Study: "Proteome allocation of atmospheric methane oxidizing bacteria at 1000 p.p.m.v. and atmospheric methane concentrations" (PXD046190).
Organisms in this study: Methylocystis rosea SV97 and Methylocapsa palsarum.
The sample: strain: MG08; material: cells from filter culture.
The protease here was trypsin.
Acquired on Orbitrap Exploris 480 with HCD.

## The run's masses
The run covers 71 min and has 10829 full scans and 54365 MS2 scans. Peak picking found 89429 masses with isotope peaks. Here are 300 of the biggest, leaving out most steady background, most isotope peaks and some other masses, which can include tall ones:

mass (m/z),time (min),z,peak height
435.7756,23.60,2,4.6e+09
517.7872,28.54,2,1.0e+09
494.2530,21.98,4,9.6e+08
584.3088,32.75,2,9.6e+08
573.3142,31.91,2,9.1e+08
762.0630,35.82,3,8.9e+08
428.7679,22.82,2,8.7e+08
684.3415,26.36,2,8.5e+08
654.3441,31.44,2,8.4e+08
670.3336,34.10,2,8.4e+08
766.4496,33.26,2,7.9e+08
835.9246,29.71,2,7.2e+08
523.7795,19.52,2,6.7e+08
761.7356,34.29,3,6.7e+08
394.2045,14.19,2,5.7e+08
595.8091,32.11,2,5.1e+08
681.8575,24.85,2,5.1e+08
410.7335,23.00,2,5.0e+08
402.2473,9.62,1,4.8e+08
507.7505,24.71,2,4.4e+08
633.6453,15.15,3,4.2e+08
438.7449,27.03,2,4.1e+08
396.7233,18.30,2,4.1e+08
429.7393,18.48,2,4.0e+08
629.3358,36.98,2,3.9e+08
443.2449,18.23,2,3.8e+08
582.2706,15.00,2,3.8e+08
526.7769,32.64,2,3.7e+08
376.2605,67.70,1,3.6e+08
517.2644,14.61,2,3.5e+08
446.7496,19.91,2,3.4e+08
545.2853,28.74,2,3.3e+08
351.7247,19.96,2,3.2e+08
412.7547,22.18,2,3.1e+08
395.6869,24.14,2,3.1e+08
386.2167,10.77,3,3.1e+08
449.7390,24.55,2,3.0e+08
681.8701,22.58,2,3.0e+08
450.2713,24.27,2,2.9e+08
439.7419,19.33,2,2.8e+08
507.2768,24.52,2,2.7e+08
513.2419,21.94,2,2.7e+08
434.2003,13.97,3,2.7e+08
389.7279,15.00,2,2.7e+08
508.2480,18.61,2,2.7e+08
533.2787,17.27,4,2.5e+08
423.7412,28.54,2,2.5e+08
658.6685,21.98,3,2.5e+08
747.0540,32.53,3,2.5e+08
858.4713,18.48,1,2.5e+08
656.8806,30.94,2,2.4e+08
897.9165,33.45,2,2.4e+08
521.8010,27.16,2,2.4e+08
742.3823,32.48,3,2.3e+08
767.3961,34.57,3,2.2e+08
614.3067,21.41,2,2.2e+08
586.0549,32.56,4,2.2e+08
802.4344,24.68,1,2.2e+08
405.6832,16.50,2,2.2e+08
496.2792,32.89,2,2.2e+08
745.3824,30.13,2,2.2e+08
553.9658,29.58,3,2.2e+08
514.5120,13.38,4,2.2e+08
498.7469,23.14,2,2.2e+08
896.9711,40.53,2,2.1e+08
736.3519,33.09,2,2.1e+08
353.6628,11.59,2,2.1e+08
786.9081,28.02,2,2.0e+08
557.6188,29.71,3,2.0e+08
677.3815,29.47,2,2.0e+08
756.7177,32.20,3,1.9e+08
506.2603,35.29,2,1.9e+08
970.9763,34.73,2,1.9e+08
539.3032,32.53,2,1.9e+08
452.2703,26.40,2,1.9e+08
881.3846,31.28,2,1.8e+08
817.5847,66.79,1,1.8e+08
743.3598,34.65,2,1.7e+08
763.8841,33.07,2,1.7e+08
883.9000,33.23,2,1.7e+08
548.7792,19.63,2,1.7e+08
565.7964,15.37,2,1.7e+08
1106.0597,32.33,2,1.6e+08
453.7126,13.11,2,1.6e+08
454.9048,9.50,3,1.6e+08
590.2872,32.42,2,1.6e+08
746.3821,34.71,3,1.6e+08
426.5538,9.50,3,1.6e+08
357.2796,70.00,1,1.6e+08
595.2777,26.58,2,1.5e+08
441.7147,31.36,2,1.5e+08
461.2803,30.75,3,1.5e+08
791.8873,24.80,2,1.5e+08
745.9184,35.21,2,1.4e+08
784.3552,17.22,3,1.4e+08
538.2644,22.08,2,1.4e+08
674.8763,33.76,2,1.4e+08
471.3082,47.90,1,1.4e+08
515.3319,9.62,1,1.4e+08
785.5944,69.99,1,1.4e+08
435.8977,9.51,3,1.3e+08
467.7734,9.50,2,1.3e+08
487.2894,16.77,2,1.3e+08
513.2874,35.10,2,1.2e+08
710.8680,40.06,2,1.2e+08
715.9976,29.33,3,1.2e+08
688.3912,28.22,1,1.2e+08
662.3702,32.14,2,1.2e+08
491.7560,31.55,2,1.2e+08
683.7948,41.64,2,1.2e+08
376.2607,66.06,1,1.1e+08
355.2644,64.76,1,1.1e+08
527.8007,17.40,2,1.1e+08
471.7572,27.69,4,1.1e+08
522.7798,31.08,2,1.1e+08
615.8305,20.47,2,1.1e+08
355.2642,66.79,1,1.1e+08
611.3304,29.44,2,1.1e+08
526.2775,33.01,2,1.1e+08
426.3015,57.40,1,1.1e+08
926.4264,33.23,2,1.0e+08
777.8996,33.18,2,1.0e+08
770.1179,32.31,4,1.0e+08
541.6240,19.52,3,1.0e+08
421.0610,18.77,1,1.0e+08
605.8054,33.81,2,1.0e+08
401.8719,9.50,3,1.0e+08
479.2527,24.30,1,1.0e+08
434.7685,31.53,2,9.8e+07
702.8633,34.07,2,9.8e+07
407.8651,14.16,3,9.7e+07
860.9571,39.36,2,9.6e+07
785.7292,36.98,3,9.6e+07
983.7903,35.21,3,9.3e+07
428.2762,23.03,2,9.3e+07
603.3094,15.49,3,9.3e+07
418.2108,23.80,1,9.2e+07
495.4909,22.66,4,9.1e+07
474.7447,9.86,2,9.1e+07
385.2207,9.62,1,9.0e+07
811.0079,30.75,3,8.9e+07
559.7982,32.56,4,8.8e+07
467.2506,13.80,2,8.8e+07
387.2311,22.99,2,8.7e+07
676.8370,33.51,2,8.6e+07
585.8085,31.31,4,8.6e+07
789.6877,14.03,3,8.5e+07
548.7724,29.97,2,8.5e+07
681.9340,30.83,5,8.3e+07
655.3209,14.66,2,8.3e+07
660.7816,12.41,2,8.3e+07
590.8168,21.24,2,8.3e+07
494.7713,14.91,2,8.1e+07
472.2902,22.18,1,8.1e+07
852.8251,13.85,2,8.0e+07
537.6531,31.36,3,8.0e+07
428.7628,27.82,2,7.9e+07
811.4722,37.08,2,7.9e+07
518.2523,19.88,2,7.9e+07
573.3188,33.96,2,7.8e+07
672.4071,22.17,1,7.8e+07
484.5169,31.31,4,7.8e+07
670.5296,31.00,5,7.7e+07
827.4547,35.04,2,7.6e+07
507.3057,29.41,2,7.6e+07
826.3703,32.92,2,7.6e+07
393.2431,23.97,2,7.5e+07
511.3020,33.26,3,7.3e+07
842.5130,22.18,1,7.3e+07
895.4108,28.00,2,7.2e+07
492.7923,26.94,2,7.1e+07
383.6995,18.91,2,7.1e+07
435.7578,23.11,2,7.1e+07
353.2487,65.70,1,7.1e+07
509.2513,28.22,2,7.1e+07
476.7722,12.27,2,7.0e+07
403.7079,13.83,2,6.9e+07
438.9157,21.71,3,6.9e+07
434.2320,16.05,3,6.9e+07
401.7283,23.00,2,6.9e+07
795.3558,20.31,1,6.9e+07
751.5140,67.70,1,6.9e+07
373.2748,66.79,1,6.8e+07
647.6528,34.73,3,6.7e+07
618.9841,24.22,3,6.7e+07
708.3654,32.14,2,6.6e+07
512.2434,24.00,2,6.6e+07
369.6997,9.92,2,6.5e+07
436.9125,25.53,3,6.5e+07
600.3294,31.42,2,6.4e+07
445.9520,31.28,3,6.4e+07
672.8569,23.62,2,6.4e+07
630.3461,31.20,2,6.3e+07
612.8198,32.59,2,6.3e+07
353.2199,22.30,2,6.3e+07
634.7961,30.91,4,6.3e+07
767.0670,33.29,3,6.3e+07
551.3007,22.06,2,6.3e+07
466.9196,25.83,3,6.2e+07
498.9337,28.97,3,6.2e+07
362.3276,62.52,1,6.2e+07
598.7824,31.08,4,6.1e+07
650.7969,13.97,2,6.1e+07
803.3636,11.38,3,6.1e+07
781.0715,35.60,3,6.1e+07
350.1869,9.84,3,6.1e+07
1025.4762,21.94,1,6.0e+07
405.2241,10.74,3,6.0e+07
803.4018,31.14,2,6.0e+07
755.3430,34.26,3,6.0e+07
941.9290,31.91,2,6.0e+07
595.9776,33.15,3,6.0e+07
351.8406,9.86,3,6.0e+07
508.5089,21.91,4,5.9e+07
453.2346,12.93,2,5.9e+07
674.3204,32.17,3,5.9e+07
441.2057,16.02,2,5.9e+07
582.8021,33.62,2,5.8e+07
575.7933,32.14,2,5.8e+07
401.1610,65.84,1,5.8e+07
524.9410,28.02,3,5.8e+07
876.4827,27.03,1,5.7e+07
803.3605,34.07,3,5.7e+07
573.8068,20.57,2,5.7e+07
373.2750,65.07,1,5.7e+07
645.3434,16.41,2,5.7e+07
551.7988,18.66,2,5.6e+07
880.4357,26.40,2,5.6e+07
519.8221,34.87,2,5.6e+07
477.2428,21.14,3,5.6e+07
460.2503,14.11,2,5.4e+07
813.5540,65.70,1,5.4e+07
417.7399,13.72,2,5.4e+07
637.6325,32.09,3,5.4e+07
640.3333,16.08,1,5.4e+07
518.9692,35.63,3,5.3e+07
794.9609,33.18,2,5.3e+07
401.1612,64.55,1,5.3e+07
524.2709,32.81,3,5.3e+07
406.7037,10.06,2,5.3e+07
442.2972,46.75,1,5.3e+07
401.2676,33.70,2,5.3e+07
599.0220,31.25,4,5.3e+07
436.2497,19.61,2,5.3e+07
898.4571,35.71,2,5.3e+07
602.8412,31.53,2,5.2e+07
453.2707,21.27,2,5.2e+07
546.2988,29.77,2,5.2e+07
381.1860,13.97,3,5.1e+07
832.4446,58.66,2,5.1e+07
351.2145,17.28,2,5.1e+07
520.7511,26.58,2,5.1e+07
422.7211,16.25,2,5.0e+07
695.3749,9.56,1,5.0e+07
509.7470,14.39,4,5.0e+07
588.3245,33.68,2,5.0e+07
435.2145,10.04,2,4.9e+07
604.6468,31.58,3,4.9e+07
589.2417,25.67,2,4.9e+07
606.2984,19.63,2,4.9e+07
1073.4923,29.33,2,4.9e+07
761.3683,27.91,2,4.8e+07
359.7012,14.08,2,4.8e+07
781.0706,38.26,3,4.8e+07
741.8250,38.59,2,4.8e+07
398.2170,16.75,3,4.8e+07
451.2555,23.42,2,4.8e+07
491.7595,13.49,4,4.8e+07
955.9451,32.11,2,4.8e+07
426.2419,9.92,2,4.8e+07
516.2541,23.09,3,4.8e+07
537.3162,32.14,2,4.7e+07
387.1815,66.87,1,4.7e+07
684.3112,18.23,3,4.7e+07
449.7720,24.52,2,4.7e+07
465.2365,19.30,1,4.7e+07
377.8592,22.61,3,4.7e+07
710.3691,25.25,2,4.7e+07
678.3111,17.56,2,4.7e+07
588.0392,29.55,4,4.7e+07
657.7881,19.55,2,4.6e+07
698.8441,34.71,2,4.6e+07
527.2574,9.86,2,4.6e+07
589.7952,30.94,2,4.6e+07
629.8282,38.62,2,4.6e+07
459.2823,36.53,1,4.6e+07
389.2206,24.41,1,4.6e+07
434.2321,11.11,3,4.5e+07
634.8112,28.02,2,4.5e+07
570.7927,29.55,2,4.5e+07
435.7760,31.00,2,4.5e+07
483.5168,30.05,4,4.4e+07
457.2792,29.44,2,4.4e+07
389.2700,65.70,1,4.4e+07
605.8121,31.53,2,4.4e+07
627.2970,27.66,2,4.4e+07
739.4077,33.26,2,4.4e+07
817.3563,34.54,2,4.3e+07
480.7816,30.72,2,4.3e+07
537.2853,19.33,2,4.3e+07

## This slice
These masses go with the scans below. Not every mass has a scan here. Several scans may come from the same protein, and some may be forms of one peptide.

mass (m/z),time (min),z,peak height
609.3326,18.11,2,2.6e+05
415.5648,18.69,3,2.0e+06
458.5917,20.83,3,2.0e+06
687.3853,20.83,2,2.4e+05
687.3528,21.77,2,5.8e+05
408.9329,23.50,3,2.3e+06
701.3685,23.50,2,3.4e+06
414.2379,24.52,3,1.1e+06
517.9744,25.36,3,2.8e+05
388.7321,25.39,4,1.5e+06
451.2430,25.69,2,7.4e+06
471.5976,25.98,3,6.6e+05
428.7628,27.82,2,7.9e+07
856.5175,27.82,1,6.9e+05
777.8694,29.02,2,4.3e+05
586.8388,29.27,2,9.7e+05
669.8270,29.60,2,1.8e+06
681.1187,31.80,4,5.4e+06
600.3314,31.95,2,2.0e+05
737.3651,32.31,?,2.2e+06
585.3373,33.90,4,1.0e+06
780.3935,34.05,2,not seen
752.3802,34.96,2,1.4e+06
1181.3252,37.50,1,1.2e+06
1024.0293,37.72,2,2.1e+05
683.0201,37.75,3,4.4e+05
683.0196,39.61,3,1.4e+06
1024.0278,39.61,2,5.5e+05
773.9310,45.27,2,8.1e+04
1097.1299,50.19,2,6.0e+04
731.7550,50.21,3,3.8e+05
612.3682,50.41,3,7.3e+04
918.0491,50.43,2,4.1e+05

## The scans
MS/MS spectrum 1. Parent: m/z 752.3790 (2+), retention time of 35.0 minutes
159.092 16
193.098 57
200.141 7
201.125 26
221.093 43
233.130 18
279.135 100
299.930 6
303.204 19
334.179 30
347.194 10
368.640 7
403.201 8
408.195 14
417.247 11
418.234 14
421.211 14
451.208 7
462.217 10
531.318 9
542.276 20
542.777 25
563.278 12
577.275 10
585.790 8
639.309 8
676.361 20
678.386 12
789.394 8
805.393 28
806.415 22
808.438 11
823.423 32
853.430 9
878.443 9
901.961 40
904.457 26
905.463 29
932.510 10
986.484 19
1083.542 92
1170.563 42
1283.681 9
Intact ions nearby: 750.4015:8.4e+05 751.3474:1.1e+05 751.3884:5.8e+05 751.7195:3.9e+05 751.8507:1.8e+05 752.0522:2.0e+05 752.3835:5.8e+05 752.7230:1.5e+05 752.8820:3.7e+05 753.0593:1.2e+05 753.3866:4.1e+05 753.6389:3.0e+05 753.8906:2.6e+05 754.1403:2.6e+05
Best match: GYLSPYFITN[+0.9840]AEK 0.98
Labelled peaks: 193.098 is a2; 201.125 is internal LS; 221.093 is b2; 334.179 is b3; 347.194 is y3; 403.201 is b4-H2O; 408.195 is internal PYF; 421.211 is b4; 462.217 is y4; 542.276 is y9²⁺; 542.777 is y9²⁺ 13C; 563.278 is y5; 577.275 is y10-NH3²⁺; 585.790 is y10²⁺; 676.361 is y6; 805.393 is y7-H2O; 823.423 is y7; 986.484 is y8; 1083.542 is y9; 1170.563 is y10

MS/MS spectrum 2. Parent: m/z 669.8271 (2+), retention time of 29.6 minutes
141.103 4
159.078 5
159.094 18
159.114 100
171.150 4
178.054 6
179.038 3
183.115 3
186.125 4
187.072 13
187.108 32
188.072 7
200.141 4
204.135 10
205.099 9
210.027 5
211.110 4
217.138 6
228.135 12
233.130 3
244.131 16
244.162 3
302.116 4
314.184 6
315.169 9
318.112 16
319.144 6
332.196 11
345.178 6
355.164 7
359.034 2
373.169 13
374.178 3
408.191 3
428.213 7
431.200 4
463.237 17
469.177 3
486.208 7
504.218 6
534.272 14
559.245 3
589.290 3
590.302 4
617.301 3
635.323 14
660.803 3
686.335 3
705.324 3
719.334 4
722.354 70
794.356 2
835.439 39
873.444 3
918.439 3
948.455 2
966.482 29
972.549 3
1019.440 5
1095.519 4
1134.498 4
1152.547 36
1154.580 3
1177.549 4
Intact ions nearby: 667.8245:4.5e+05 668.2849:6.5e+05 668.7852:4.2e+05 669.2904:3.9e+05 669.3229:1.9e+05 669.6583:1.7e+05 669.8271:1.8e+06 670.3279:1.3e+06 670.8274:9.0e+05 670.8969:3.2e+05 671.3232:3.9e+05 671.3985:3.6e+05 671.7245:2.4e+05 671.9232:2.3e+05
Best match: unidentified

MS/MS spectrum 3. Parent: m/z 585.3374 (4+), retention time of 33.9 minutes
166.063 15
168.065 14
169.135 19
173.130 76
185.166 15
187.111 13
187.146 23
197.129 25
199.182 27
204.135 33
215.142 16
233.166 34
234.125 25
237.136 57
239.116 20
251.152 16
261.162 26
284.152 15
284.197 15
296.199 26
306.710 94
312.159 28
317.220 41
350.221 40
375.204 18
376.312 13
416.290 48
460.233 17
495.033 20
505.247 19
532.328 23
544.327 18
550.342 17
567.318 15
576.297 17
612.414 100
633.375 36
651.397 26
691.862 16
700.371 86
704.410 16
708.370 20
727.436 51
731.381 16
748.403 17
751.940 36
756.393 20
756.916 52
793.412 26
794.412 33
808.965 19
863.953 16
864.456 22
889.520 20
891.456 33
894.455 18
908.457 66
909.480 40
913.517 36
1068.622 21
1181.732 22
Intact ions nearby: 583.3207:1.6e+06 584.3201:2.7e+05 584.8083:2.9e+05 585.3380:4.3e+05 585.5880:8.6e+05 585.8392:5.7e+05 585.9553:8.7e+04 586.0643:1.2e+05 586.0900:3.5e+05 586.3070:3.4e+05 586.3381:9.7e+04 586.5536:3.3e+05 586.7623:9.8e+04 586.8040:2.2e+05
Best match: VHLSLTANPSHLEIVDPVVLGK 0.99
Labelled peaks: 169.135 is internal PV-CO; 187.111 is y2-NH3; 187.146 is internal LT-CO; 197.129 is internal PV; 204.135 is y2; 215.142 is internal LT; 237.136 is b2; 251.152 is internal HL; 296.199 is internal PVV; 306.710 is y6²⁺; 312.159 is internal VDP; 317.220 is y3; 350.221 is b3; 416.290 is y4; 532.328 is b5-H2O; 550.342 is b5; 612.414 is y6; 633.375 is b6-H2O; 651.397 is b6; 691.862 is b13-NH3²⁺; 700.371 is b13²⁺; 704.410 is b7-H2O; 727.436 is y7; 748.403 is b14-NH3²⁺; 751.940 is y14²⁺; 756.916 is b14²⁺; 808.965 is y15²⁺; 863.953 is b16²⁺; 864.456 is b16²⁺ 13C; 1068.622 is y10; 1181.732 is y11

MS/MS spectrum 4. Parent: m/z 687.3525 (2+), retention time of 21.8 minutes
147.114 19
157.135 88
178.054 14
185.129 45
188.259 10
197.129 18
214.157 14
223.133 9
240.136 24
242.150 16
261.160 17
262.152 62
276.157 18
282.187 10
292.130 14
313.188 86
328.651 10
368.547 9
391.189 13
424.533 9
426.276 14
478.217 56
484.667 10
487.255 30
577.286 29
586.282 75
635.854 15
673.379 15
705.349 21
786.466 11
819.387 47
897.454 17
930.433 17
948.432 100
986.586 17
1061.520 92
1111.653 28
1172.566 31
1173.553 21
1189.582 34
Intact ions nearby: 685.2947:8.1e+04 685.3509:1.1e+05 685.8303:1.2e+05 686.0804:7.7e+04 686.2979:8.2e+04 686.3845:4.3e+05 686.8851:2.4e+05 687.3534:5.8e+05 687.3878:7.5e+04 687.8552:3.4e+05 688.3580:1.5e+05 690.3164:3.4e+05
Best match: ALQIENQVSDEK 0.99
Labelled peaks: 147.114 is y1; 157.135 is a2; 185.129 is b2; 214.157 is internal LQ-CO; 242.150 is internal LQ; 276.157 is y2; 313.188 is b3; 391.189 is y3; 426.276 is b4; 478.217 is y4; 577.286 is y5; 586.282 is y10-H2O²⁺; 705.349 is y6; 819.387 is y7; 930.433 is y8-H2O; 948.432 is y8; 1061.520 is y9; 1172.566 is y10-NH3; 1189.582 is y10

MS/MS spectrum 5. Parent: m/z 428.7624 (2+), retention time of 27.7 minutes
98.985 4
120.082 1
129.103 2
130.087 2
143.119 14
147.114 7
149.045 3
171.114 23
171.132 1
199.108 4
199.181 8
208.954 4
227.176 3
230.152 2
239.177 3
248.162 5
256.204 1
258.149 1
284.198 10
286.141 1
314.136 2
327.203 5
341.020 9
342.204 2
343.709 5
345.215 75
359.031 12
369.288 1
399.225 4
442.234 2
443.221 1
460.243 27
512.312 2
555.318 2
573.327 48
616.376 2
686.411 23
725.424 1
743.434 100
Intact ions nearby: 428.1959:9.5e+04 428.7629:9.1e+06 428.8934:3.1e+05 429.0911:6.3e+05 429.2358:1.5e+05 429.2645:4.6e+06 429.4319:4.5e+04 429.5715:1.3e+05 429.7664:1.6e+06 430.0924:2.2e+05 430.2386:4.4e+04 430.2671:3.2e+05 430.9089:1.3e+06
Best match: LGIIDPTK 0.99
Labelled peaks: 129.103 is y1-H2O; 130.087 is y1-NH3; 143.119 is a2; 147.114 is y1; 171.114 is b2; 199.108 is internal PT; 199.181 is internal II-CO; 227.176 is internal II; 230.152 is y2-H2O; 248.162 is y2; 256.204 is a3; 284.198 is b3; 314.136 is internal DPT; 327.203 is y3-H2O; 342.204 is internal IID; 343.709 is y6²⁺; 345.215 is y3; 399.225 is internal GIID; 442.234 is y4-H2O; 443.221 is y4-NH3; 460.243 is y4; 512.312 is b5; 555.318 is y5-H2O; 573.327 is y5; 686.411 is y6; 725.424 is y7-H2O; 743.434 is y7

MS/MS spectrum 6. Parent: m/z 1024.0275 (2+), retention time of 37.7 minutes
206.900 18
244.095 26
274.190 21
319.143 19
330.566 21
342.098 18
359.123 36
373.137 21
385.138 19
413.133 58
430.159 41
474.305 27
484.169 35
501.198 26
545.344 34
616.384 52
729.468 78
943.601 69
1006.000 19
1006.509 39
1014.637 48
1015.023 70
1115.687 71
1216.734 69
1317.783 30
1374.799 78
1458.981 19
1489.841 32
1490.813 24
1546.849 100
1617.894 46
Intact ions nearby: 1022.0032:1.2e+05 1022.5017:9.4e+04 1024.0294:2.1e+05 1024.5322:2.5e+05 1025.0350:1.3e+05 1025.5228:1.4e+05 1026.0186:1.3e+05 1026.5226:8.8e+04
Best match: QN[+0.9840]DAAGDGTTTATILAASIVR 0.98
Labelled peaks: 244.095 is b2; 274.190 is y2; 342.098 is b3-NH3; 359.123 is b3; 373.137 is internal N[+0.9840]DAA; 413.133 is b4-NH3; 430.159 is b4; 474.305 is y4; 484.169 is b5-NH3; 501.198 is b5; 545.344 is y5; 616.384 is y6; 729.468 is y7; 943.601 is y9; 1014.637 is y10; 1015.023 is precursor-H2O²⁺; 1115.687 is y11; 1216.734 is y12; 1317.783 is y13; 1374.799 is y14; 1489.841 is y15; 1546.849 is y16; 1617.894 is y17

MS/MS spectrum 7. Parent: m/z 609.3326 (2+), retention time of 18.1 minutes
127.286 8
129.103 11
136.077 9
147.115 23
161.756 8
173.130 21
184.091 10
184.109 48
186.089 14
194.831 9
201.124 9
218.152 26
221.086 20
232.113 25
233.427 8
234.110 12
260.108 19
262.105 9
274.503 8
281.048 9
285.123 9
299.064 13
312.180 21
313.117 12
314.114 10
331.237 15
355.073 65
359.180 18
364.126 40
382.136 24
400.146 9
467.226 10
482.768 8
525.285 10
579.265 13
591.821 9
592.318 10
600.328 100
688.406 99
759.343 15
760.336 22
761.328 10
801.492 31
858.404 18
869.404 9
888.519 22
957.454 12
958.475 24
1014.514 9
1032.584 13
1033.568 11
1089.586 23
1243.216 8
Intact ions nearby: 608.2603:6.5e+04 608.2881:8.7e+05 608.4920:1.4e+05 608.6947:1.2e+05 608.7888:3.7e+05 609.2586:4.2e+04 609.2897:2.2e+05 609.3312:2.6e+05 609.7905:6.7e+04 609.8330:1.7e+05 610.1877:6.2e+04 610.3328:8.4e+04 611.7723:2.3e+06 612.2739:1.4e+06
Best match: QGGSSITQQLAK 0.99
Labelled peaks: 129.103 is y1-H2O; 147.115 is y1; 186.089 is b2; 201.124 is y2-NH3; 218.152 is y2; 313.117 is b4-NH3; 331.237 is y3; 400.146 is b5-NH3; 600.328 is precursor-H2O²⁺; 688.406 is y6; 801.492 is y7; 888.519 is y8; 1032.584 is y10

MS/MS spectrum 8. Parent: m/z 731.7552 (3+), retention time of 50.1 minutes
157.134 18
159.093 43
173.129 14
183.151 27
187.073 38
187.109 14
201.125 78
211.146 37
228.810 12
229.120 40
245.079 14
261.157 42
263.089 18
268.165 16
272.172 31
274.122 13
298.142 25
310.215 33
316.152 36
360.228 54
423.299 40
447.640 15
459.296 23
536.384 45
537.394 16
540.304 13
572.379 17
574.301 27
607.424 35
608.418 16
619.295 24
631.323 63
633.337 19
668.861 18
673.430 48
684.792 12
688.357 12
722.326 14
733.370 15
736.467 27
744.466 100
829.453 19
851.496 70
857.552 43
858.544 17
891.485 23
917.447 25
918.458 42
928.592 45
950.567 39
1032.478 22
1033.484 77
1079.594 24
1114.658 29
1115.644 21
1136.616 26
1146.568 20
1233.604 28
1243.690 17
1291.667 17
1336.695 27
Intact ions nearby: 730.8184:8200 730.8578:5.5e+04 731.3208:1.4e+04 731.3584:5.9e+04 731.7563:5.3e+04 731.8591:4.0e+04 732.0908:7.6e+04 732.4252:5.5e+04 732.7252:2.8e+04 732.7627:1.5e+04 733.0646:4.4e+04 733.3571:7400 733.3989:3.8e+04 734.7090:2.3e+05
Best match: PLVIIAEDVEGEALATLVVNK 0.99
Labelled peaks: 183.151 is a2; 187.073 is internal EG; 201.125 is internal VE-CO; 211.146 is b2; 229.120 is internal VE; 245.079 is internal ED; 261.157 is y2; 310.215 is b3; 360.228 is y3; 423.299 is b4; 459.296 is y4; 536.384 is b5; 572.379 is y5; 607.424 is b6; 673.430 is y6; 736.467 is b7; 744.466 is y7; 829.453 is y16²⁺; 851.496 is b8; 857.552 is y8; 928.592 is y9; 950.567 is b9; 1079.594 is b10; 1114.658 is y11; 1136.616 is b11; 1243.690 is y12; 1336.695 is b13

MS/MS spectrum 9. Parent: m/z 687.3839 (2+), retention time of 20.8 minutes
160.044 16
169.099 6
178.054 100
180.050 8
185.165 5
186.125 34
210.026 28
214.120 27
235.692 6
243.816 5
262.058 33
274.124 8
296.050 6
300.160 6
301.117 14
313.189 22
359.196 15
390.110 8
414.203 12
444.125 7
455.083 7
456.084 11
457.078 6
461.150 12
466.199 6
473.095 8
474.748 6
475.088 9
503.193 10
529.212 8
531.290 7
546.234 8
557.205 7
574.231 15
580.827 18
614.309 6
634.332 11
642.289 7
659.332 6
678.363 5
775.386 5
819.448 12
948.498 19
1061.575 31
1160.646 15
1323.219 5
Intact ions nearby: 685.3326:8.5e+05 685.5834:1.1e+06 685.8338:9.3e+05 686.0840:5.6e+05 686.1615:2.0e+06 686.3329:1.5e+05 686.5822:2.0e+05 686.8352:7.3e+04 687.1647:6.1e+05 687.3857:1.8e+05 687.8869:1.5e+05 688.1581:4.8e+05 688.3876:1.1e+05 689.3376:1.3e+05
Best match: NVVIEK[+57.0215]SFGAPR 0.40
Labelled peaks: 186.125 is a2; 214.120 is b2; 313.189 is b3; 474.748 is y8²⁺; 531.290 is y9²⁺; 580.827 is y10²⁺; 634.332 is y6; 819.448 is y7; 948.498 is y8; 1061.575 is y9; 1160.646 is y10

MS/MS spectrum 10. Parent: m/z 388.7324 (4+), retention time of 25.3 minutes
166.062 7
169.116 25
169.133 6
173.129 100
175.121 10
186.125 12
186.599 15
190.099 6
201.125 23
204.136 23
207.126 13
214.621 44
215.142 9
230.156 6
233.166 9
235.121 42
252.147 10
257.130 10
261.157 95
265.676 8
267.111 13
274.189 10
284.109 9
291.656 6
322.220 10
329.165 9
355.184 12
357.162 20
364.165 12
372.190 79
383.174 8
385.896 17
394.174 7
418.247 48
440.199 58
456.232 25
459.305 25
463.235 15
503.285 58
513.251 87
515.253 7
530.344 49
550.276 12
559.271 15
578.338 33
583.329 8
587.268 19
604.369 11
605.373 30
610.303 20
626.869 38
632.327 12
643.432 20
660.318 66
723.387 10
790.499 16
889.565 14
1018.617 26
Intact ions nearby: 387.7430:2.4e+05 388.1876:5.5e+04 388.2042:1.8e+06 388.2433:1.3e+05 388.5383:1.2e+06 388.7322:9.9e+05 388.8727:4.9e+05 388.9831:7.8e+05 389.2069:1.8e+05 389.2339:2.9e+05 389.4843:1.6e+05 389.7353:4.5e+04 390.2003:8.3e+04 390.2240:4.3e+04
Best match: VTVPHEVFLAK[+57.0215]VR 0.90
Labelled peaks: 173.129 is a2; 175.121 is y1; 201.125 is b2; 230.156 is y3²⁺; 265.676 is y4²⁺; 274.189 is y2; 322.220 is y5²⁺; 364.165 is internal PHE; 385.896 is y9³⁺; 418.247 is y10³⁺; 459.305 is y3; 463.235 is internal VPHE; 513.251 is internal HEVF; 530.344 is y4; 578.338 is y9²⁺; 610.303 is internal PHEVF; 626.869 is y10²⁺; 643.432 is y5; 723.387 is internal PHEVFL; 790.499 is y6; 889.565 is y7; 1018.617 is y8

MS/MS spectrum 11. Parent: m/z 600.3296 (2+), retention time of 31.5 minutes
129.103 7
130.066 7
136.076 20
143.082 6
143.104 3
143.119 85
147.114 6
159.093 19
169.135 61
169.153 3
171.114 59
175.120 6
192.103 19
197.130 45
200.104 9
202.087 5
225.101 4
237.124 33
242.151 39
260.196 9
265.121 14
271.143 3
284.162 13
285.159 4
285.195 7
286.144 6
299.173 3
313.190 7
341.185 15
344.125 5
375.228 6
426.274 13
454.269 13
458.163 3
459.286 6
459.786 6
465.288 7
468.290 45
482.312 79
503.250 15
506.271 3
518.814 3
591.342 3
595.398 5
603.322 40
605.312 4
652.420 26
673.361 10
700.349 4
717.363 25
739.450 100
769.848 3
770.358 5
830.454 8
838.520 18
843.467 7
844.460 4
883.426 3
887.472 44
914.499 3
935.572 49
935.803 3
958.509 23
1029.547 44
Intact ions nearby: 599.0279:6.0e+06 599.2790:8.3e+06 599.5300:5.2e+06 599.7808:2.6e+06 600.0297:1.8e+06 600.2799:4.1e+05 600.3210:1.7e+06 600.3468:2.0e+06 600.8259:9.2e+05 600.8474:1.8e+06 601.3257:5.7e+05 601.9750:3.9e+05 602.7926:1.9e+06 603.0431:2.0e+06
Best match: AVAAGLNPMDLK 0.99
Labelled peaks: 129.103 is y1-H2O; 143.119 is a2; 147.114 is y1; 171.114 is b2; 200.104 is internal AAG; 242.151 is b3; 260.196 is y2; 285.159 is internal GLN; 285.195 is a4; 299.173 is internal VAAG; 313.190 is b4; 375.228 is y3; 465.288 is b6-H2O; 506.271 is y4; 603.322 is y5; 717.363 is y6; 830.454 is y7; 887.472 is y8; 958.509 is y9; 1029.547 is y10

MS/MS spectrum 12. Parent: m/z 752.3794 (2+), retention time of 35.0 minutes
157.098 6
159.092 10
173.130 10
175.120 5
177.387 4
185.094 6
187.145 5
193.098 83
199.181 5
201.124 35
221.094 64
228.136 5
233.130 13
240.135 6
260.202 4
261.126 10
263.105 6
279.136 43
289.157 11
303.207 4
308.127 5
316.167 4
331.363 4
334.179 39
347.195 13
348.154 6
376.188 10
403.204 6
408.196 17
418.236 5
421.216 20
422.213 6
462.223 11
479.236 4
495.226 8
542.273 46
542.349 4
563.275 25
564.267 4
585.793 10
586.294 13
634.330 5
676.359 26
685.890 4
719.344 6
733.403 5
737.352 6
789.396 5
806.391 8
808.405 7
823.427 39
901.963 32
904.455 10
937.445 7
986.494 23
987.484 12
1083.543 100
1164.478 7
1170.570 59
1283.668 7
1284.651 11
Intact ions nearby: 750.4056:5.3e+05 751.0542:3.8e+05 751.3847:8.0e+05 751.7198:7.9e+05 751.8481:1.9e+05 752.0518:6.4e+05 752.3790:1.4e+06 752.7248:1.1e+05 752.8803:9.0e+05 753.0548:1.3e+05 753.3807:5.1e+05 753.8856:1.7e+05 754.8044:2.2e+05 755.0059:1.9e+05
Same precursor as scan 1 and at about the same time. The peaks in common include that scan's y5, y6, y7, y8, y9, y9²⁺, y10 and y10²⁺.
Best match: GYLSPYFITN[+0.9840]AEK 0.99
Labelled peaks: 157.098 is internal SP-CO; 173.130 is internal LS-CO; 185.094 is internal SP; 193.098 is a2; 201.124 is internal LS; 221.094 is b2; 233.130 is internal PY-CO; 261.126 is internal PY; 316.167 is b3-H2O; 334.179 is b3; 347.195 is y3; 403.204 is b4-H2O; 408.196 is internal PYF; 421.216 is b4; 462.223 is y4; 495.226 is internal SPYF; 542.273 is y9²⁺; 563.275 is y5; 585.793 is y10²⁺; 586.294 is y10²⁺ 13C; 676.359 is y6; 737.352 is internal PYFITN[+0.9840]; 806.391 is y7-NH3; 823.427 is y7; 986.494 is y8; 1083.543 is y9; 1170.570 is y10; 1283.668 is y11

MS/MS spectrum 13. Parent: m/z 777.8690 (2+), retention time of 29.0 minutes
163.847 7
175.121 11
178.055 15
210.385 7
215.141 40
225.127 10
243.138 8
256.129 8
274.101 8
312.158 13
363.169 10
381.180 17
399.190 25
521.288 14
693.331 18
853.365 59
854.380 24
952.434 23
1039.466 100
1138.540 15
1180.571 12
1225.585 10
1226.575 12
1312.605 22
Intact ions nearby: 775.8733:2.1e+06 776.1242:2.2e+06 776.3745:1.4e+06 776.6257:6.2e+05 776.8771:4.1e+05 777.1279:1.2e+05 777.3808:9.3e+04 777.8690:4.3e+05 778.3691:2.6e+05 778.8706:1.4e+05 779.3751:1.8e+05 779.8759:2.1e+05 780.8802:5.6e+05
Best match: EISSVSVC[+57.0215]GDFQAR 0.99
Labelled peaks: 175.121 is y1; 215.141 is a2; 225.127 is b2-H2O; 243.138 is b2; 312.158 is b3-H2O; 399.190 is b4-H2O; 521.288 is y4; 693.331 is y6; 853.365 is y7; 952.434 is y8; 1039.466 is y9; 1138.540 is y10; 1225.585 is y11; 1312.605 is y12

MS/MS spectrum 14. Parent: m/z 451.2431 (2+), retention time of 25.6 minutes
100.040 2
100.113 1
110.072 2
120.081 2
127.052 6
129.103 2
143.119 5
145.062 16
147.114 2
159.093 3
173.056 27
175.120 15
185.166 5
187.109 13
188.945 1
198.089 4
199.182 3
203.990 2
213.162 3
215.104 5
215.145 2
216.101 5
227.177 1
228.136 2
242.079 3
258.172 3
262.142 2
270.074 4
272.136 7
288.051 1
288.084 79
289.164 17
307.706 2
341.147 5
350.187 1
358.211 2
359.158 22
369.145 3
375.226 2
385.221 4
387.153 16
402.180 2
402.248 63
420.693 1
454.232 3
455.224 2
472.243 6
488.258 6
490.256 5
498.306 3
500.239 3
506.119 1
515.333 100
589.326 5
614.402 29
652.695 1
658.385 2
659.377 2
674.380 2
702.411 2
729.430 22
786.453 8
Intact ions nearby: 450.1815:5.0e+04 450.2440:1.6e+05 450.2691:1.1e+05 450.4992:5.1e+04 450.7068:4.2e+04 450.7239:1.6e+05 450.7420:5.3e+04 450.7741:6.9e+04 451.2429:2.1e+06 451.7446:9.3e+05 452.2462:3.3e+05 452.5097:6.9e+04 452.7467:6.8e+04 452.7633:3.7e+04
Best match: N[+0.9840]GDVILNR 0.99
Labelled peaks: 145.062 is a2; 173.056 is b2; 175.120 is y1; 185.166 is internal VI-CO; 187.109 is internal DV-CO; 199.182 is internal IL-CO; 213.162 is internal VI; 215.104 is internal DV; 227.177 is internal IL; 228.136 is internal LN; 258.172 is y4²⁺; 270.074 is b3-H2O; 272.136 is y2-NH3; 288.084 is b3; 289.164 is y2; 307.706 is y5²⁺; 359.158 is a4; 369.145 is b4-H2O; 385.221 is y3-NH3; 387.153 is b4; 402.248 is y3; 472.243 is a5; 498.306 is y4-NH3; 500.239 is b5; 515.333 is y4; 614.402 is y5; 729.430 is y6; 786.453 is y7

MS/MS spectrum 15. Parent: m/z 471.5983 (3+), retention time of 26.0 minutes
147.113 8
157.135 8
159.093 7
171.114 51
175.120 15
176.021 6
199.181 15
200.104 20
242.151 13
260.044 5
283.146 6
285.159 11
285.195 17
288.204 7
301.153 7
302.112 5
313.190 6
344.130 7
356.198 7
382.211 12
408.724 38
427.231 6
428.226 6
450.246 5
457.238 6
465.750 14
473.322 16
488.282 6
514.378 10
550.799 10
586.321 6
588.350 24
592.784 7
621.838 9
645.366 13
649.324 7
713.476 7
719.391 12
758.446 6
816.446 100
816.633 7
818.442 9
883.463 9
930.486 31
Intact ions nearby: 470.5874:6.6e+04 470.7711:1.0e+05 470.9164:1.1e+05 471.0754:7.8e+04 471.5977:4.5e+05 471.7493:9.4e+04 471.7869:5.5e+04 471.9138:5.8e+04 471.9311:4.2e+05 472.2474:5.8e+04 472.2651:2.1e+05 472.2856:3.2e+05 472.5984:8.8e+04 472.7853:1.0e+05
Relative to scan 11, this peptide measures about 213.13 Da heavier. Recurring here: scan 11's b2, b3 and b4. Moved by the same mass: that scan's y2 to 473.322 (y3 here), y3 to 588.350 (y4 here), y4 to 719.391 (y5 here), y5 to 816.446 (y6 here), y6 to 930.486 (y7 here).
Best match: AVAAGLNPMDLK[+57.0215]R 0.70
Labelled peaks: 171.114 is b2; 175.120 is y1; 200.104 is internal AAG; 242.151 is b3; 285.159 is internal GLN; 285.195 is a4; 313.190 is b4; 344.130 is internal PMD; 356.198 is internal AGLN; 382.211 is internal GLNP; 408.724 is y6²⁺; 457.238 is y7-NH3²⁺; 465.750 is y7²⁺; 473.322 is y3; 550.799 is y9²⁺; 586.321 is y10²⁺; 588.350 is y4; 621.838 is y11²⁺; 719.391 is y5; 816.446 is y6; 930.486 is y7

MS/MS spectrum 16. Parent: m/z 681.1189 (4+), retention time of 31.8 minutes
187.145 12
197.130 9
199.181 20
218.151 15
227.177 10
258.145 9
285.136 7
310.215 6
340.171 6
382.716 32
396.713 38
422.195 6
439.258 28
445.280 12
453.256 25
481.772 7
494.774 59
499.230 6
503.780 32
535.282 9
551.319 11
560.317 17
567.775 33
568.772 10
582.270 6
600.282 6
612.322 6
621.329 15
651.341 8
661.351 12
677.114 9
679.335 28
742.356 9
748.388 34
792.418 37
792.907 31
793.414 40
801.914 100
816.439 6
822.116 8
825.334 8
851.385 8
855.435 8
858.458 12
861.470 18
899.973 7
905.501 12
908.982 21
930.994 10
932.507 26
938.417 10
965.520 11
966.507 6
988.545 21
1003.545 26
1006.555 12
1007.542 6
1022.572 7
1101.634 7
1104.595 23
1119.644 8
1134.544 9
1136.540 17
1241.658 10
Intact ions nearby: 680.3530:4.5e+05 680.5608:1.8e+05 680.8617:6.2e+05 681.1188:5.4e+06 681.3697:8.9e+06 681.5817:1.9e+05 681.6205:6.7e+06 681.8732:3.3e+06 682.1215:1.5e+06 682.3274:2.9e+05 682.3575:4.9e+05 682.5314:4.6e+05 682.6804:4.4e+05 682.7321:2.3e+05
Best match: no peptide assigned

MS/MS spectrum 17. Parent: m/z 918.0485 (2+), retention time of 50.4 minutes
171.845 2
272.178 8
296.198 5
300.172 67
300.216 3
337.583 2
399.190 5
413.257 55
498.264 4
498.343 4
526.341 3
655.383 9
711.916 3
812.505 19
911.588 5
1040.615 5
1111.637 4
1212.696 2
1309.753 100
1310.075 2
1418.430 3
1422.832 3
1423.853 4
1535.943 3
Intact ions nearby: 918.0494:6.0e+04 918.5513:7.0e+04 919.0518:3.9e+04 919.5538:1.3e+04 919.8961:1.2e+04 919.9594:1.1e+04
Best match: LWLIPTAEVPLTNLVR 0.90
Labelled peaks: 272.178 is a2; 300.172 is b2; 399.190 is internal PTAE; 413.257 is b3; 498.343 is a4; 526.341 is b4; 655.383 is y12²⁺; 711.916 is y13²⁺; 812.505 is y7; 1040.615 is y9; 1111.637 is y10; 1212.696 is y11; 1309.753 is y12; 1422.832 is y13; 1535.943 is y14

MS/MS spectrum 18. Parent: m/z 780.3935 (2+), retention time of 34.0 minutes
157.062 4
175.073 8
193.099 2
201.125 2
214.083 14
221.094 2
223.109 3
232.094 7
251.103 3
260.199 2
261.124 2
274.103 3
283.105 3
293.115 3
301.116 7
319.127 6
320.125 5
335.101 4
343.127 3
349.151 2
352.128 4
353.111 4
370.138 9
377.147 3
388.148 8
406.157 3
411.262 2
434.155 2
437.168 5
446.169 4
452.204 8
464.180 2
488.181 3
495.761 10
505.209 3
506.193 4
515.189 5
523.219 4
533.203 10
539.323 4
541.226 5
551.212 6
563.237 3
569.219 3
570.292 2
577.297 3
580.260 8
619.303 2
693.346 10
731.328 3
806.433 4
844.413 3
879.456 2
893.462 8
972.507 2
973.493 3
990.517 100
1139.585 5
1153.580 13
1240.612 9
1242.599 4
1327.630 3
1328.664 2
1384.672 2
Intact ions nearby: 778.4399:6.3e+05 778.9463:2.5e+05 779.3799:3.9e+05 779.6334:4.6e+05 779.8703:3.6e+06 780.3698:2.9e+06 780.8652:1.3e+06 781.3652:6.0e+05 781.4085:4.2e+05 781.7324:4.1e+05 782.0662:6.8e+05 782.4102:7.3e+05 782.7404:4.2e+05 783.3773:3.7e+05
Best match: GYLSPYFITNAE[+57.0215]K 0.30
Labelled peaks: 193.099 is a2; 221.094 is b2; 570.292 is y9²⁺; 619.303 is y5; 879.456 is y7; 1139.585 is y9

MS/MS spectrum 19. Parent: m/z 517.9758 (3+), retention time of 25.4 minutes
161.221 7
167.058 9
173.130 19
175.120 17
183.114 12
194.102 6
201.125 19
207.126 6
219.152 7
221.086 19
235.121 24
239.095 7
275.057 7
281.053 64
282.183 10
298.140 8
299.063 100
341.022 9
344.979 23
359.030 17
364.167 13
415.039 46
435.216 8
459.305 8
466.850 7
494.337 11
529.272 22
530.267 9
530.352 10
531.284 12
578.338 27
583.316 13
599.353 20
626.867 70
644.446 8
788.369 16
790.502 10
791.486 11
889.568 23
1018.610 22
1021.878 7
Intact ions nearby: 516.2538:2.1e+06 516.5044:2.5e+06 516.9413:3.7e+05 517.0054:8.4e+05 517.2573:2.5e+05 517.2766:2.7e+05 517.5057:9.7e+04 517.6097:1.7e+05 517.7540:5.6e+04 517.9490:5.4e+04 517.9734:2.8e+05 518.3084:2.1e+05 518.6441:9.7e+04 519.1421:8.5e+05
The same neutral mass as scan 10, in a different charge state and at about the same time. The peaks in common include scan 10's b2, y1, y3, y6, y7, y8, y9²⁺ and y10²⁺.
Best match: VTVPHEVFLAK[+57.0215]VR 0.75
Labelled peaks: 173.130 is a2; 175.120 is y1; 183.114 is b2-H2O; 201.125 is b2; 282.183 is b3-H2O; 459.305 is y3; 578.338 is y9²⁺; 626.867 is y10²⁺; 790.502 is y6; 889.568 is y7; 1018.610 is y8

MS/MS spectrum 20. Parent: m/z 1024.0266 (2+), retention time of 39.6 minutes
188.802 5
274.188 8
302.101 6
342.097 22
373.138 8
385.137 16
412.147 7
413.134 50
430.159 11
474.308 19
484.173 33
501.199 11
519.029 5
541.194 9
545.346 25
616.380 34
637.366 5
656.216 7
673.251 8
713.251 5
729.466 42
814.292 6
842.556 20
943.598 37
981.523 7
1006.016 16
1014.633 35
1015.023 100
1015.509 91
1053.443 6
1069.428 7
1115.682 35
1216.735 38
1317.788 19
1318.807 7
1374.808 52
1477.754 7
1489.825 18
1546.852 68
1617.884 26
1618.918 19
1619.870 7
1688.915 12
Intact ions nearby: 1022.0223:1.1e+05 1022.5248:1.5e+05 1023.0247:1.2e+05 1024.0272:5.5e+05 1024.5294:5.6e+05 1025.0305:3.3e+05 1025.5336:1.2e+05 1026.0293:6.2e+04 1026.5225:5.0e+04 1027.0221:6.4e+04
Same precursor as scan 6, but 2 min later. Shared peaks include that scan's y10, y11, y12, y13, y14, y15, y16 and y17.
Best match: QN[+0.9840]DAAGDGTTTATILAASIVR 0.99
Labelled peaks: 274.188 is y2; 302.101 is internal N[+0.9840]DA; 342.097 is b3-NH3; 373.138 is internal N[+0.9840]DAA; 412.147 is b4-H2O; 413.134 is b4-NH3; 430.159 is b4; 474.308 is y4; 484.173 is b5-NH3; 501.199 is b5; 541.194 is b6-NH3; 545.346 is y5; 616.380 is y6; 656.216 is b7-NH3; 673.251 is b7; 713.251 is b8-NH3; 729.466 is y7; 814.292 is b9-NH3; 842.556 is y8; 943.598 is y9; 1014.633 is y10; 1015.023 is precursor-H2O²⁺; 1015.509 is precursor-NH3²⁺; 1115.682 is y11; 1216.735 is y12; 1317.788 is y13; 1374.808 is y14; 1489.825 is y15; 1546.852 is y16; 1617.884 is y17; 1688.915 is y18

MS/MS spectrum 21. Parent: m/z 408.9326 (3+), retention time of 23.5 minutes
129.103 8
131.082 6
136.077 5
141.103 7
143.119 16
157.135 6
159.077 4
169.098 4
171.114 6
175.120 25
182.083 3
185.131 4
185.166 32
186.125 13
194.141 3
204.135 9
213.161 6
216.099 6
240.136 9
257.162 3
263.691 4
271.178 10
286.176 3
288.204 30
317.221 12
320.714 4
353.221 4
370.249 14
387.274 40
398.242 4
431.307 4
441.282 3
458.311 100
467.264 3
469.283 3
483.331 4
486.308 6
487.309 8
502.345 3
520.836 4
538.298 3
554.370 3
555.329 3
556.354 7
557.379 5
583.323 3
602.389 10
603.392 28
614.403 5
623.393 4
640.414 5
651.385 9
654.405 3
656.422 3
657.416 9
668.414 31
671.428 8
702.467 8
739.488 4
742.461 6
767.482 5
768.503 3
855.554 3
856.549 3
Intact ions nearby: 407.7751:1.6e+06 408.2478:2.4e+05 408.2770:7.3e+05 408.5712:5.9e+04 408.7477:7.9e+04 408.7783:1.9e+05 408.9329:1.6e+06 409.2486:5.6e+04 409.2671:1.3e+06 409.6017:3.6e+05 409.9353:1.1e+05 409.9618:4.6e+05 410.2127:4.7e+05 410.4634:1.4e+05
Best match: LAK[+57.0215]LAGGVAVIR 0.90
Labelled peaks: 143.119 is internal VA-CO; 157.135 is a2; 171.114 is internal VA; 175.120 is y1; 185.131 is b2; 185.166 is internal VI-CO; 194.141 is y3²⁺; 213.161 is internal VI; 257.162 is internal AK[+57.0215]; 271.178 is y2-NH3; 288.204 is y2; 353.221 is b3-NH3; 370.249 is b3; 387.274 is y3; 441.282 is y4-NH3; 458.311 is y4; 483.331 is b4; 520.836 is y10²⁺; 554.370 is b5; 556.354 is y11²⁺; 557.379 is y5; 614.403 is y6; 640.414 is a7; 651.385 is b7-NH3; 668.414 is b7; 671.428 is y7; 739.488 is a8; 742.461 is y8; 767.482 is b8; 855.554 is y9

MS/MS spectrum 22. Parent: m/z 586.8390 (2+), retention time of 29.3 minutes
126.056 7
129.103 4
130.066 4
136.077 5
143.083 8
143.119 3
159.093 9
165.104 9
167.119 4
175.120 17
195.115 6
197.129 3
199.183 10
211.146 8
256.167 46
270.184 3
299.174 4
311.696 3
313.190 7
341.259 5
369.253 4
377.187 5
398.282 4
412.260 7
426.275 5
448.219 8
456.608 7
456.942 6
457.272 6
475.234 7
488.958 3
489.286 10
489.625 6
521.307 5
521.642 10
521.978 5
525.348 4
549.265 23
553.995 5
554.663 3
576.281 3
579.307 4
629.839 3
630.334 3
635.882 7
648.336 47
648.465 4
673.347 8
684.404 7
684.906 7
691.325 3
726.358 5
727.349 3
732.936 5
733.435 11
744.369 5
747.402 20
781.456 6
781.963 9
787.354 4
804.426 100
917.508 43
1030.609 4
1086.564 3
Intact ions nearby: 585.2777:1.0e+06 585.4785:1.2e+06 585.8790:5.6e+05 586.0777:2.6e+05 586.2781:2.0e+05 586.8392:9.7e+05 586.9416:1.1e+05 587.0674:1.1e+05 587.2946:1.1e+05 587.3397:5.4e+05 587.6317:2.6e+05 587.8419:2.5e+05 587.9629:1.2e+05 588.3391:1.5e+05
Best match: AAIIGVVTASDR 0.99
Labelled peaks: 143.083 is b2; 175.120 is y1; 256.167 is b3; 270.184 is internal IGV; 341.259 is a4; 369.253 is b4; 398.282 is a5; 426.275 is b5; 448.219 is y4; 525.348 is b6; 549.265 is y5; 648.336 is y6; 747.402 is y7; 804.426 is y8; 917.508 is y9

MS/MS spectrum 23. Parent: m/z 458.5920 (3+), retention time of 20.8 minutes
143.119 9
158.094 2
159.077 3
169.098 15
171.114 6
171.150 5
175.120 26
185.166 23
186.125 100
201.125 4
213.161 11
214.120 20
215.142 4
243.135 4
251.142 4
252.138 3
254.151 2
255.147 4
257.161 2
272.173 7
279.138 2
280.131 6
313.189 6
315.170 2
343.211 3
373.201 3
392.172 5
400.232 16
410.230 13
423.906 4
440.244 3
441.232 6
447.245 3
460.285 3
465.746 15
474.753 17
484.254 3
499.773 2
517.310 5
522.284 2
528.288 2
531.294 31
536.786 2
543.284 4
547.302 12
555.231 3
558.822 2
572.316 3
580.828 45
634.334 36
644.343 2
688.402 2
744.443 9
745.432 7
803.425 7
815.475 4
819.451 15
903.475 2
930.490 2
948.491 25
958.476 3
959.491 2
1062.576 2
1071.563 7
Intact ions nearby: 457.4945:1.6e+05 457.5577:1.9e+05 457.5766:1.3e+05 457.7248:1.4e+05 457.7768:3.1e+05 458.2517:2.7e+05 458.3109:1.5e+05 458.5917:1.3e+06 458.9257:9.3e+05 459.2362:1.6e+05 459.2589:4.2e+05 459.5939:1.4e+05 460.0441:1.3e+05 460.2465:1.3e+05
Best match: NVVIEK[+57.0215]SFGAPR 0.90
Labelled peaks: 158.094 is y1-NH3; 169.098 is internal AP; 175.120 is y1; 185.166 is internal VI-CO; 186.125 is a2; 213.161 is internal VI; 214.120 is b2; 215.142 is internal IE-CO; 243.135 is internal IE; 255.147 is y2-NH3; 272.173 is y2; 313.189 is b3; 315.170 is internal EK[+57.0215]; 343.211 is y3; 400.232 is y4; 410.230 is y7²⁺; 465.746 is y8-H2O²⁺; 474.753 is y8²⁺; 522.284 is y9-H2O²⁺; 531.294 is y9²⁺; 543.284 is b10-NH3²⁺; 547.302 is y5; 572.316 is y10-NH3²⁺; 580.828 is y10²⁺; 634.334 is y6; 819.451 is y7; 930.490 is y8-H2O; 948.491 is y8

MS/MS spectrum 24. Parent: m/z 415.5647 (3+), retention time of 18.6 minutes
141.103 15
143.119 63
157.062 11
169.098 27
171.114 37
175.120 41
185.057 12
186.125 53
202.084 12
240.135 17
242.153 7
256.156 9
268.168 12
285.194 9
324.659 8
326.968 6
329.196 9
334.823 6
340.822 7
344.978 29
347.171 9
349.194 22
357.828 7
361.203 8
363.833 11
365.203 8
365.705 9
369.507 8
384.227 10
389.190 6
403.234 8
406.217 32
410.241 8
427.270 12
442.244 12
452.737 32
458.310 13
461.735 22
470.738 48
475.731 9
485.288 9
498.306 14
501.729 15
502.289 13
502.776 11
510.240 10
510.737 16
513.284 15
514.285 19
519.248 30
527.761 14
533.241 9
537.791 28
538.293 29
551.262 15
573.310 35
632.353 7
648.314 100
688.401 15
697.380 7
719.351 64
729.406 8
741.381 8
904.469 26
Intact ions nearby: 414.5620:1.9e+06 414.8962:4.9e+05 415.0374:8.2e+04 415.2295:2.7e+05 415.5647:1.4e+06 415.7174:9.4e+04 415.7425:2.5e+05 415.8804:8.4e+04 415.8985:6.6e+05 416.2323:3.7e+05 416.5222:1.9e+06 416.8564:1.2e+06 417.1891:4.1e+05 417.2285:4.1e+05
Best match: VAAVK[+57.0215]APGFGDR 0.90
Labelled peaks: 143.119 is a2; 171.114 is b2; 175.120 is y1; 242.153 is b3; 324.659 is y6²⁺; 347.171 is y3; 427.270 is internal AAVK[+57.0215]; 452.737 is y8²⁺; 537.791 is y10²⁺; 538.293 is y10²⁺ 13C; 551.262 is y5; 573.310 is y11²⁺; 648.314 is y6; 719.351 is y7; 904.469 is y8

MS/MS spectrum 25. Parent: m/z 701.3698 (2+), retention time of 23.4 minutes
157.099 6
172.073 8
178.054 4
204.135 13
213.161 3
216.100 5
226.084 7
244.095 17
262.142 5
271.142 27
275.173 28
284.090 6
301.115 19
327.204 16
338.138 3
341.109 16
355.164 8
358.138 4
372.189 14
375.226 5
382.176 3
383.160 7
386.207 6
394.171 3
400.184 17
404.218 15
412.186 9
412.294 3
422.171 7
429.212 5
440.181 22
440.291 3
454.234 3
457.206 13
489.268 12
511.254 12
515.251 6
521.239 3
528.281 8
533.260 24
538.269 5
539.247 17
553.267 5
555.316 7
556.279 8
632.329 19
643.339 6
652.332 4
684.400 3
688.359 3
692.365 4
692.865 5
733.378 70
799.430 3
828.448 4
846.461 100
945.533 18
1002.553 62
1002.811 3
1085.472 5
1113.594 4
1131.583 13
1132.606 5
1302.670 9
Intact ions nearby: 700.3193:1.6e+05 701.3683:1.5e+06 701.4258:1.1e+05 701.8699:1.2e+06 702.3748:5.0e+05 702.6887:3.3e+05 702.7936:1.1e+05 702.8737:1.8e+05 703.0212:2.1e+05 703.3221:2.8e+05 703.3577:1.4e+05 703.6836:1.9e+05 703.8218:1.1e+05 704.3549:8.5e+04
Best match: unidentified

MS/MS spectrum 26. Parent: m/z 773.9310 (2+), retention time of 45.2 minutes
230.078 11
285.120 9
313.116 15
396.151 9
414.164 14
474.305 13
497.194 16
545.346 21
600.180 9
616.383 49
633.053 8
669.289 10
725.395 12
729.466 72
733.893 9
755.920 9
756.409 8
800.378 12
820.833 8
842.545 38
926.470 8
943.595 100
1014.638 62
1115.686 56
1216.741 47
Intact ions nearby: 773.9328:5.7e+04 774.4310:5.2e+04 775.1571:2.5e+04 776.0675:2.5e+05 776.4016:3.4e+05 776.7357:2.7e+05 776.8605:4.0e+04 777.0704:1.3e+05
Compared with scan 20, this peptide measures about 500.19 Da lighter. Shared peaks include scan 20's y5, y6, y7, y8, y9, y10, y11 and y12.
Best match: GDGTTTATILAASIVR 0.99
Labelled peaks: 230.078 is b3; 313.116 is b4-H2O; 414.164 is b5-H2O; 474.305 is y4; 545.346 is y5; 616.383 is y6; 729.466 is y7; 800.378 is b9-H2O; 842.545 is y8; 943.595 is y9; 1014.638 is y10; 1115.686 is y11; 1216.741 is y12

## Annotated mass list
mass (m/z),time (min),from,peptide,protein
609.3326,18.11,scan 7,QGGSSITQQLAK,Penicillin-binding protein 1A (A0A1I3XTY3)
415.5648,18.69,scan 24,VAAVK[+57.0215]APGFGDR,groEL
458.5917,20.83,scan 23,NVVIEK[+57.0215]SFGAPR,groEL
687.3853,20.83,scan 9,NVVIEK[+57.0215]SFGAPR (only a guess),"groEL, if the peptide is right"
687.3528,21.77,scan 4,ALQIENQVSDEK,Isocitrate lyase (A0A1I4A1R9)
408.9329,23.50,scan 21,LAK[+57.0215]LAGGVAVIR,groEL
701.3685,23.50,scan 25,not assigned,-
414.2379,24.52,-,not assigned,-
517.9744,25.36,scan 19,VTVPHEVFLAK[+57.0215]VR (uncertain),"Isocitrate lyase (A0A1I4A1R9), if the peptide is right"
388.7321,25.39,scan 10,VTVPHEVFLAK[+57.0215]VR,Isocitrate lyase (A0A1I4A1R9)
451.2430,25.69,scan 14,N[+0.9840]GDVILNR,Isocitrate lyase (A0A1I4A1R9)
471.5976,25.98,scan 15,AVAAGLNPMDLK[+57.0215]R (uncertain),"groEL, if the peptide is right"
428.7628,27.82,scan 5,LGIIDPTK,groEL
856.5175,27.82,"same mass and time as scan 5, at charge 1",LGIIDPTK,groEL
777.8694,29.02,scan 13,EISSVSVC[+57.0215]GDFQAR,serS
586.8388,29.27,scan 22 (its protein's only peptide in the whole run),AAIIGVVTASDR,Molybdopterin adenylyltransferase (A0ABX6EFD9) (rests on one peptide)
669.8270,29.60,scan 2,not assigned,-
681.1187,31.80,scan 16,not assigned,-
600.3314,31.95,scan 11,AVAAGLNPMDLK,groEL
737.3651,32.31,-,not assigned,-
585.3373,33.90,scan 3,VHLSLTANPSHLEIVDPVVLGK,2-oxoglutarate dehydrogenase E1 component (A0ABX6EH51)
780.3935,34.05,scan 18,GYLSPYFITNAE[+57.0215]K (only a guess),"groEL, if the peptide is right"
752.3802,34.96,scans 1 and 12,GYLSPYFITN[+0.9840]AEK,groEL
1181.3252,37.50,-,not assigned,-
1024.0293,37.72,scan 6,QN[+0.9840]DAAGDGTTTATILAASIVR,groEL
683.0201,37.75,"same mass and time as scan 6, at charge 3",QN[+0.9840]DAAGDGTTTATILAASIVR,groEL
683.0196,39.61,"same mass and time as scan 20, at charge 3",QN[+0.9840]DAAGDGTTTATILAASIVR,groEL
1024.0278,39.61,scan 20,QN[+0.9840]DAAGDGTTTATILAASIVR,groEL
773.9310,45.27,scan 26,GDGTTTATILAASIVR,groEL
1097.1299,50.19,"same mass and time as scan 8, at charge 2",PLVIIAEDVEGEALATLVVNK,groEL
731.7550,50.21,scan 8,PLVIIAEDVEGEALATLVVNK,groEL
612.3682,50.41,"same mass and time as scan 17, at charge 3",LWLIPTAEVPLTNLVR,serS
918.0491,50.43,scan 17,LWLIPTAEVPLTNLVR,serS

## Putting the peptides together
- Scans 1, 5, 6, 8, 11, 12, 20, 21, 23, 24 and 26: 9 peptides of Chaperonin GroEL (groEL, A0A1I3WV62). These scans cover residues 37-48, 81-101, 106-117, 198-210, 246-266, 273-284, 369-380 and 492-499 of its 547 residues. Scans 9, 15 and 18 may belong here too.
- Scans 4, 10 and 14: 3 peptides of Isocitrate lyase (SAMN05444581_10941, A0A1I4A1R9). These scans cover residues 221-232, 241-253 and 313-320 of its 543 residues. Scan 19 may belong here too.
- Scans 13 and 17: 2 peptides of Serine--tRNA ligase (serS, A0A1I3YCZ9). These scans cover residues 257-272 and 380-393 of its 458 residues.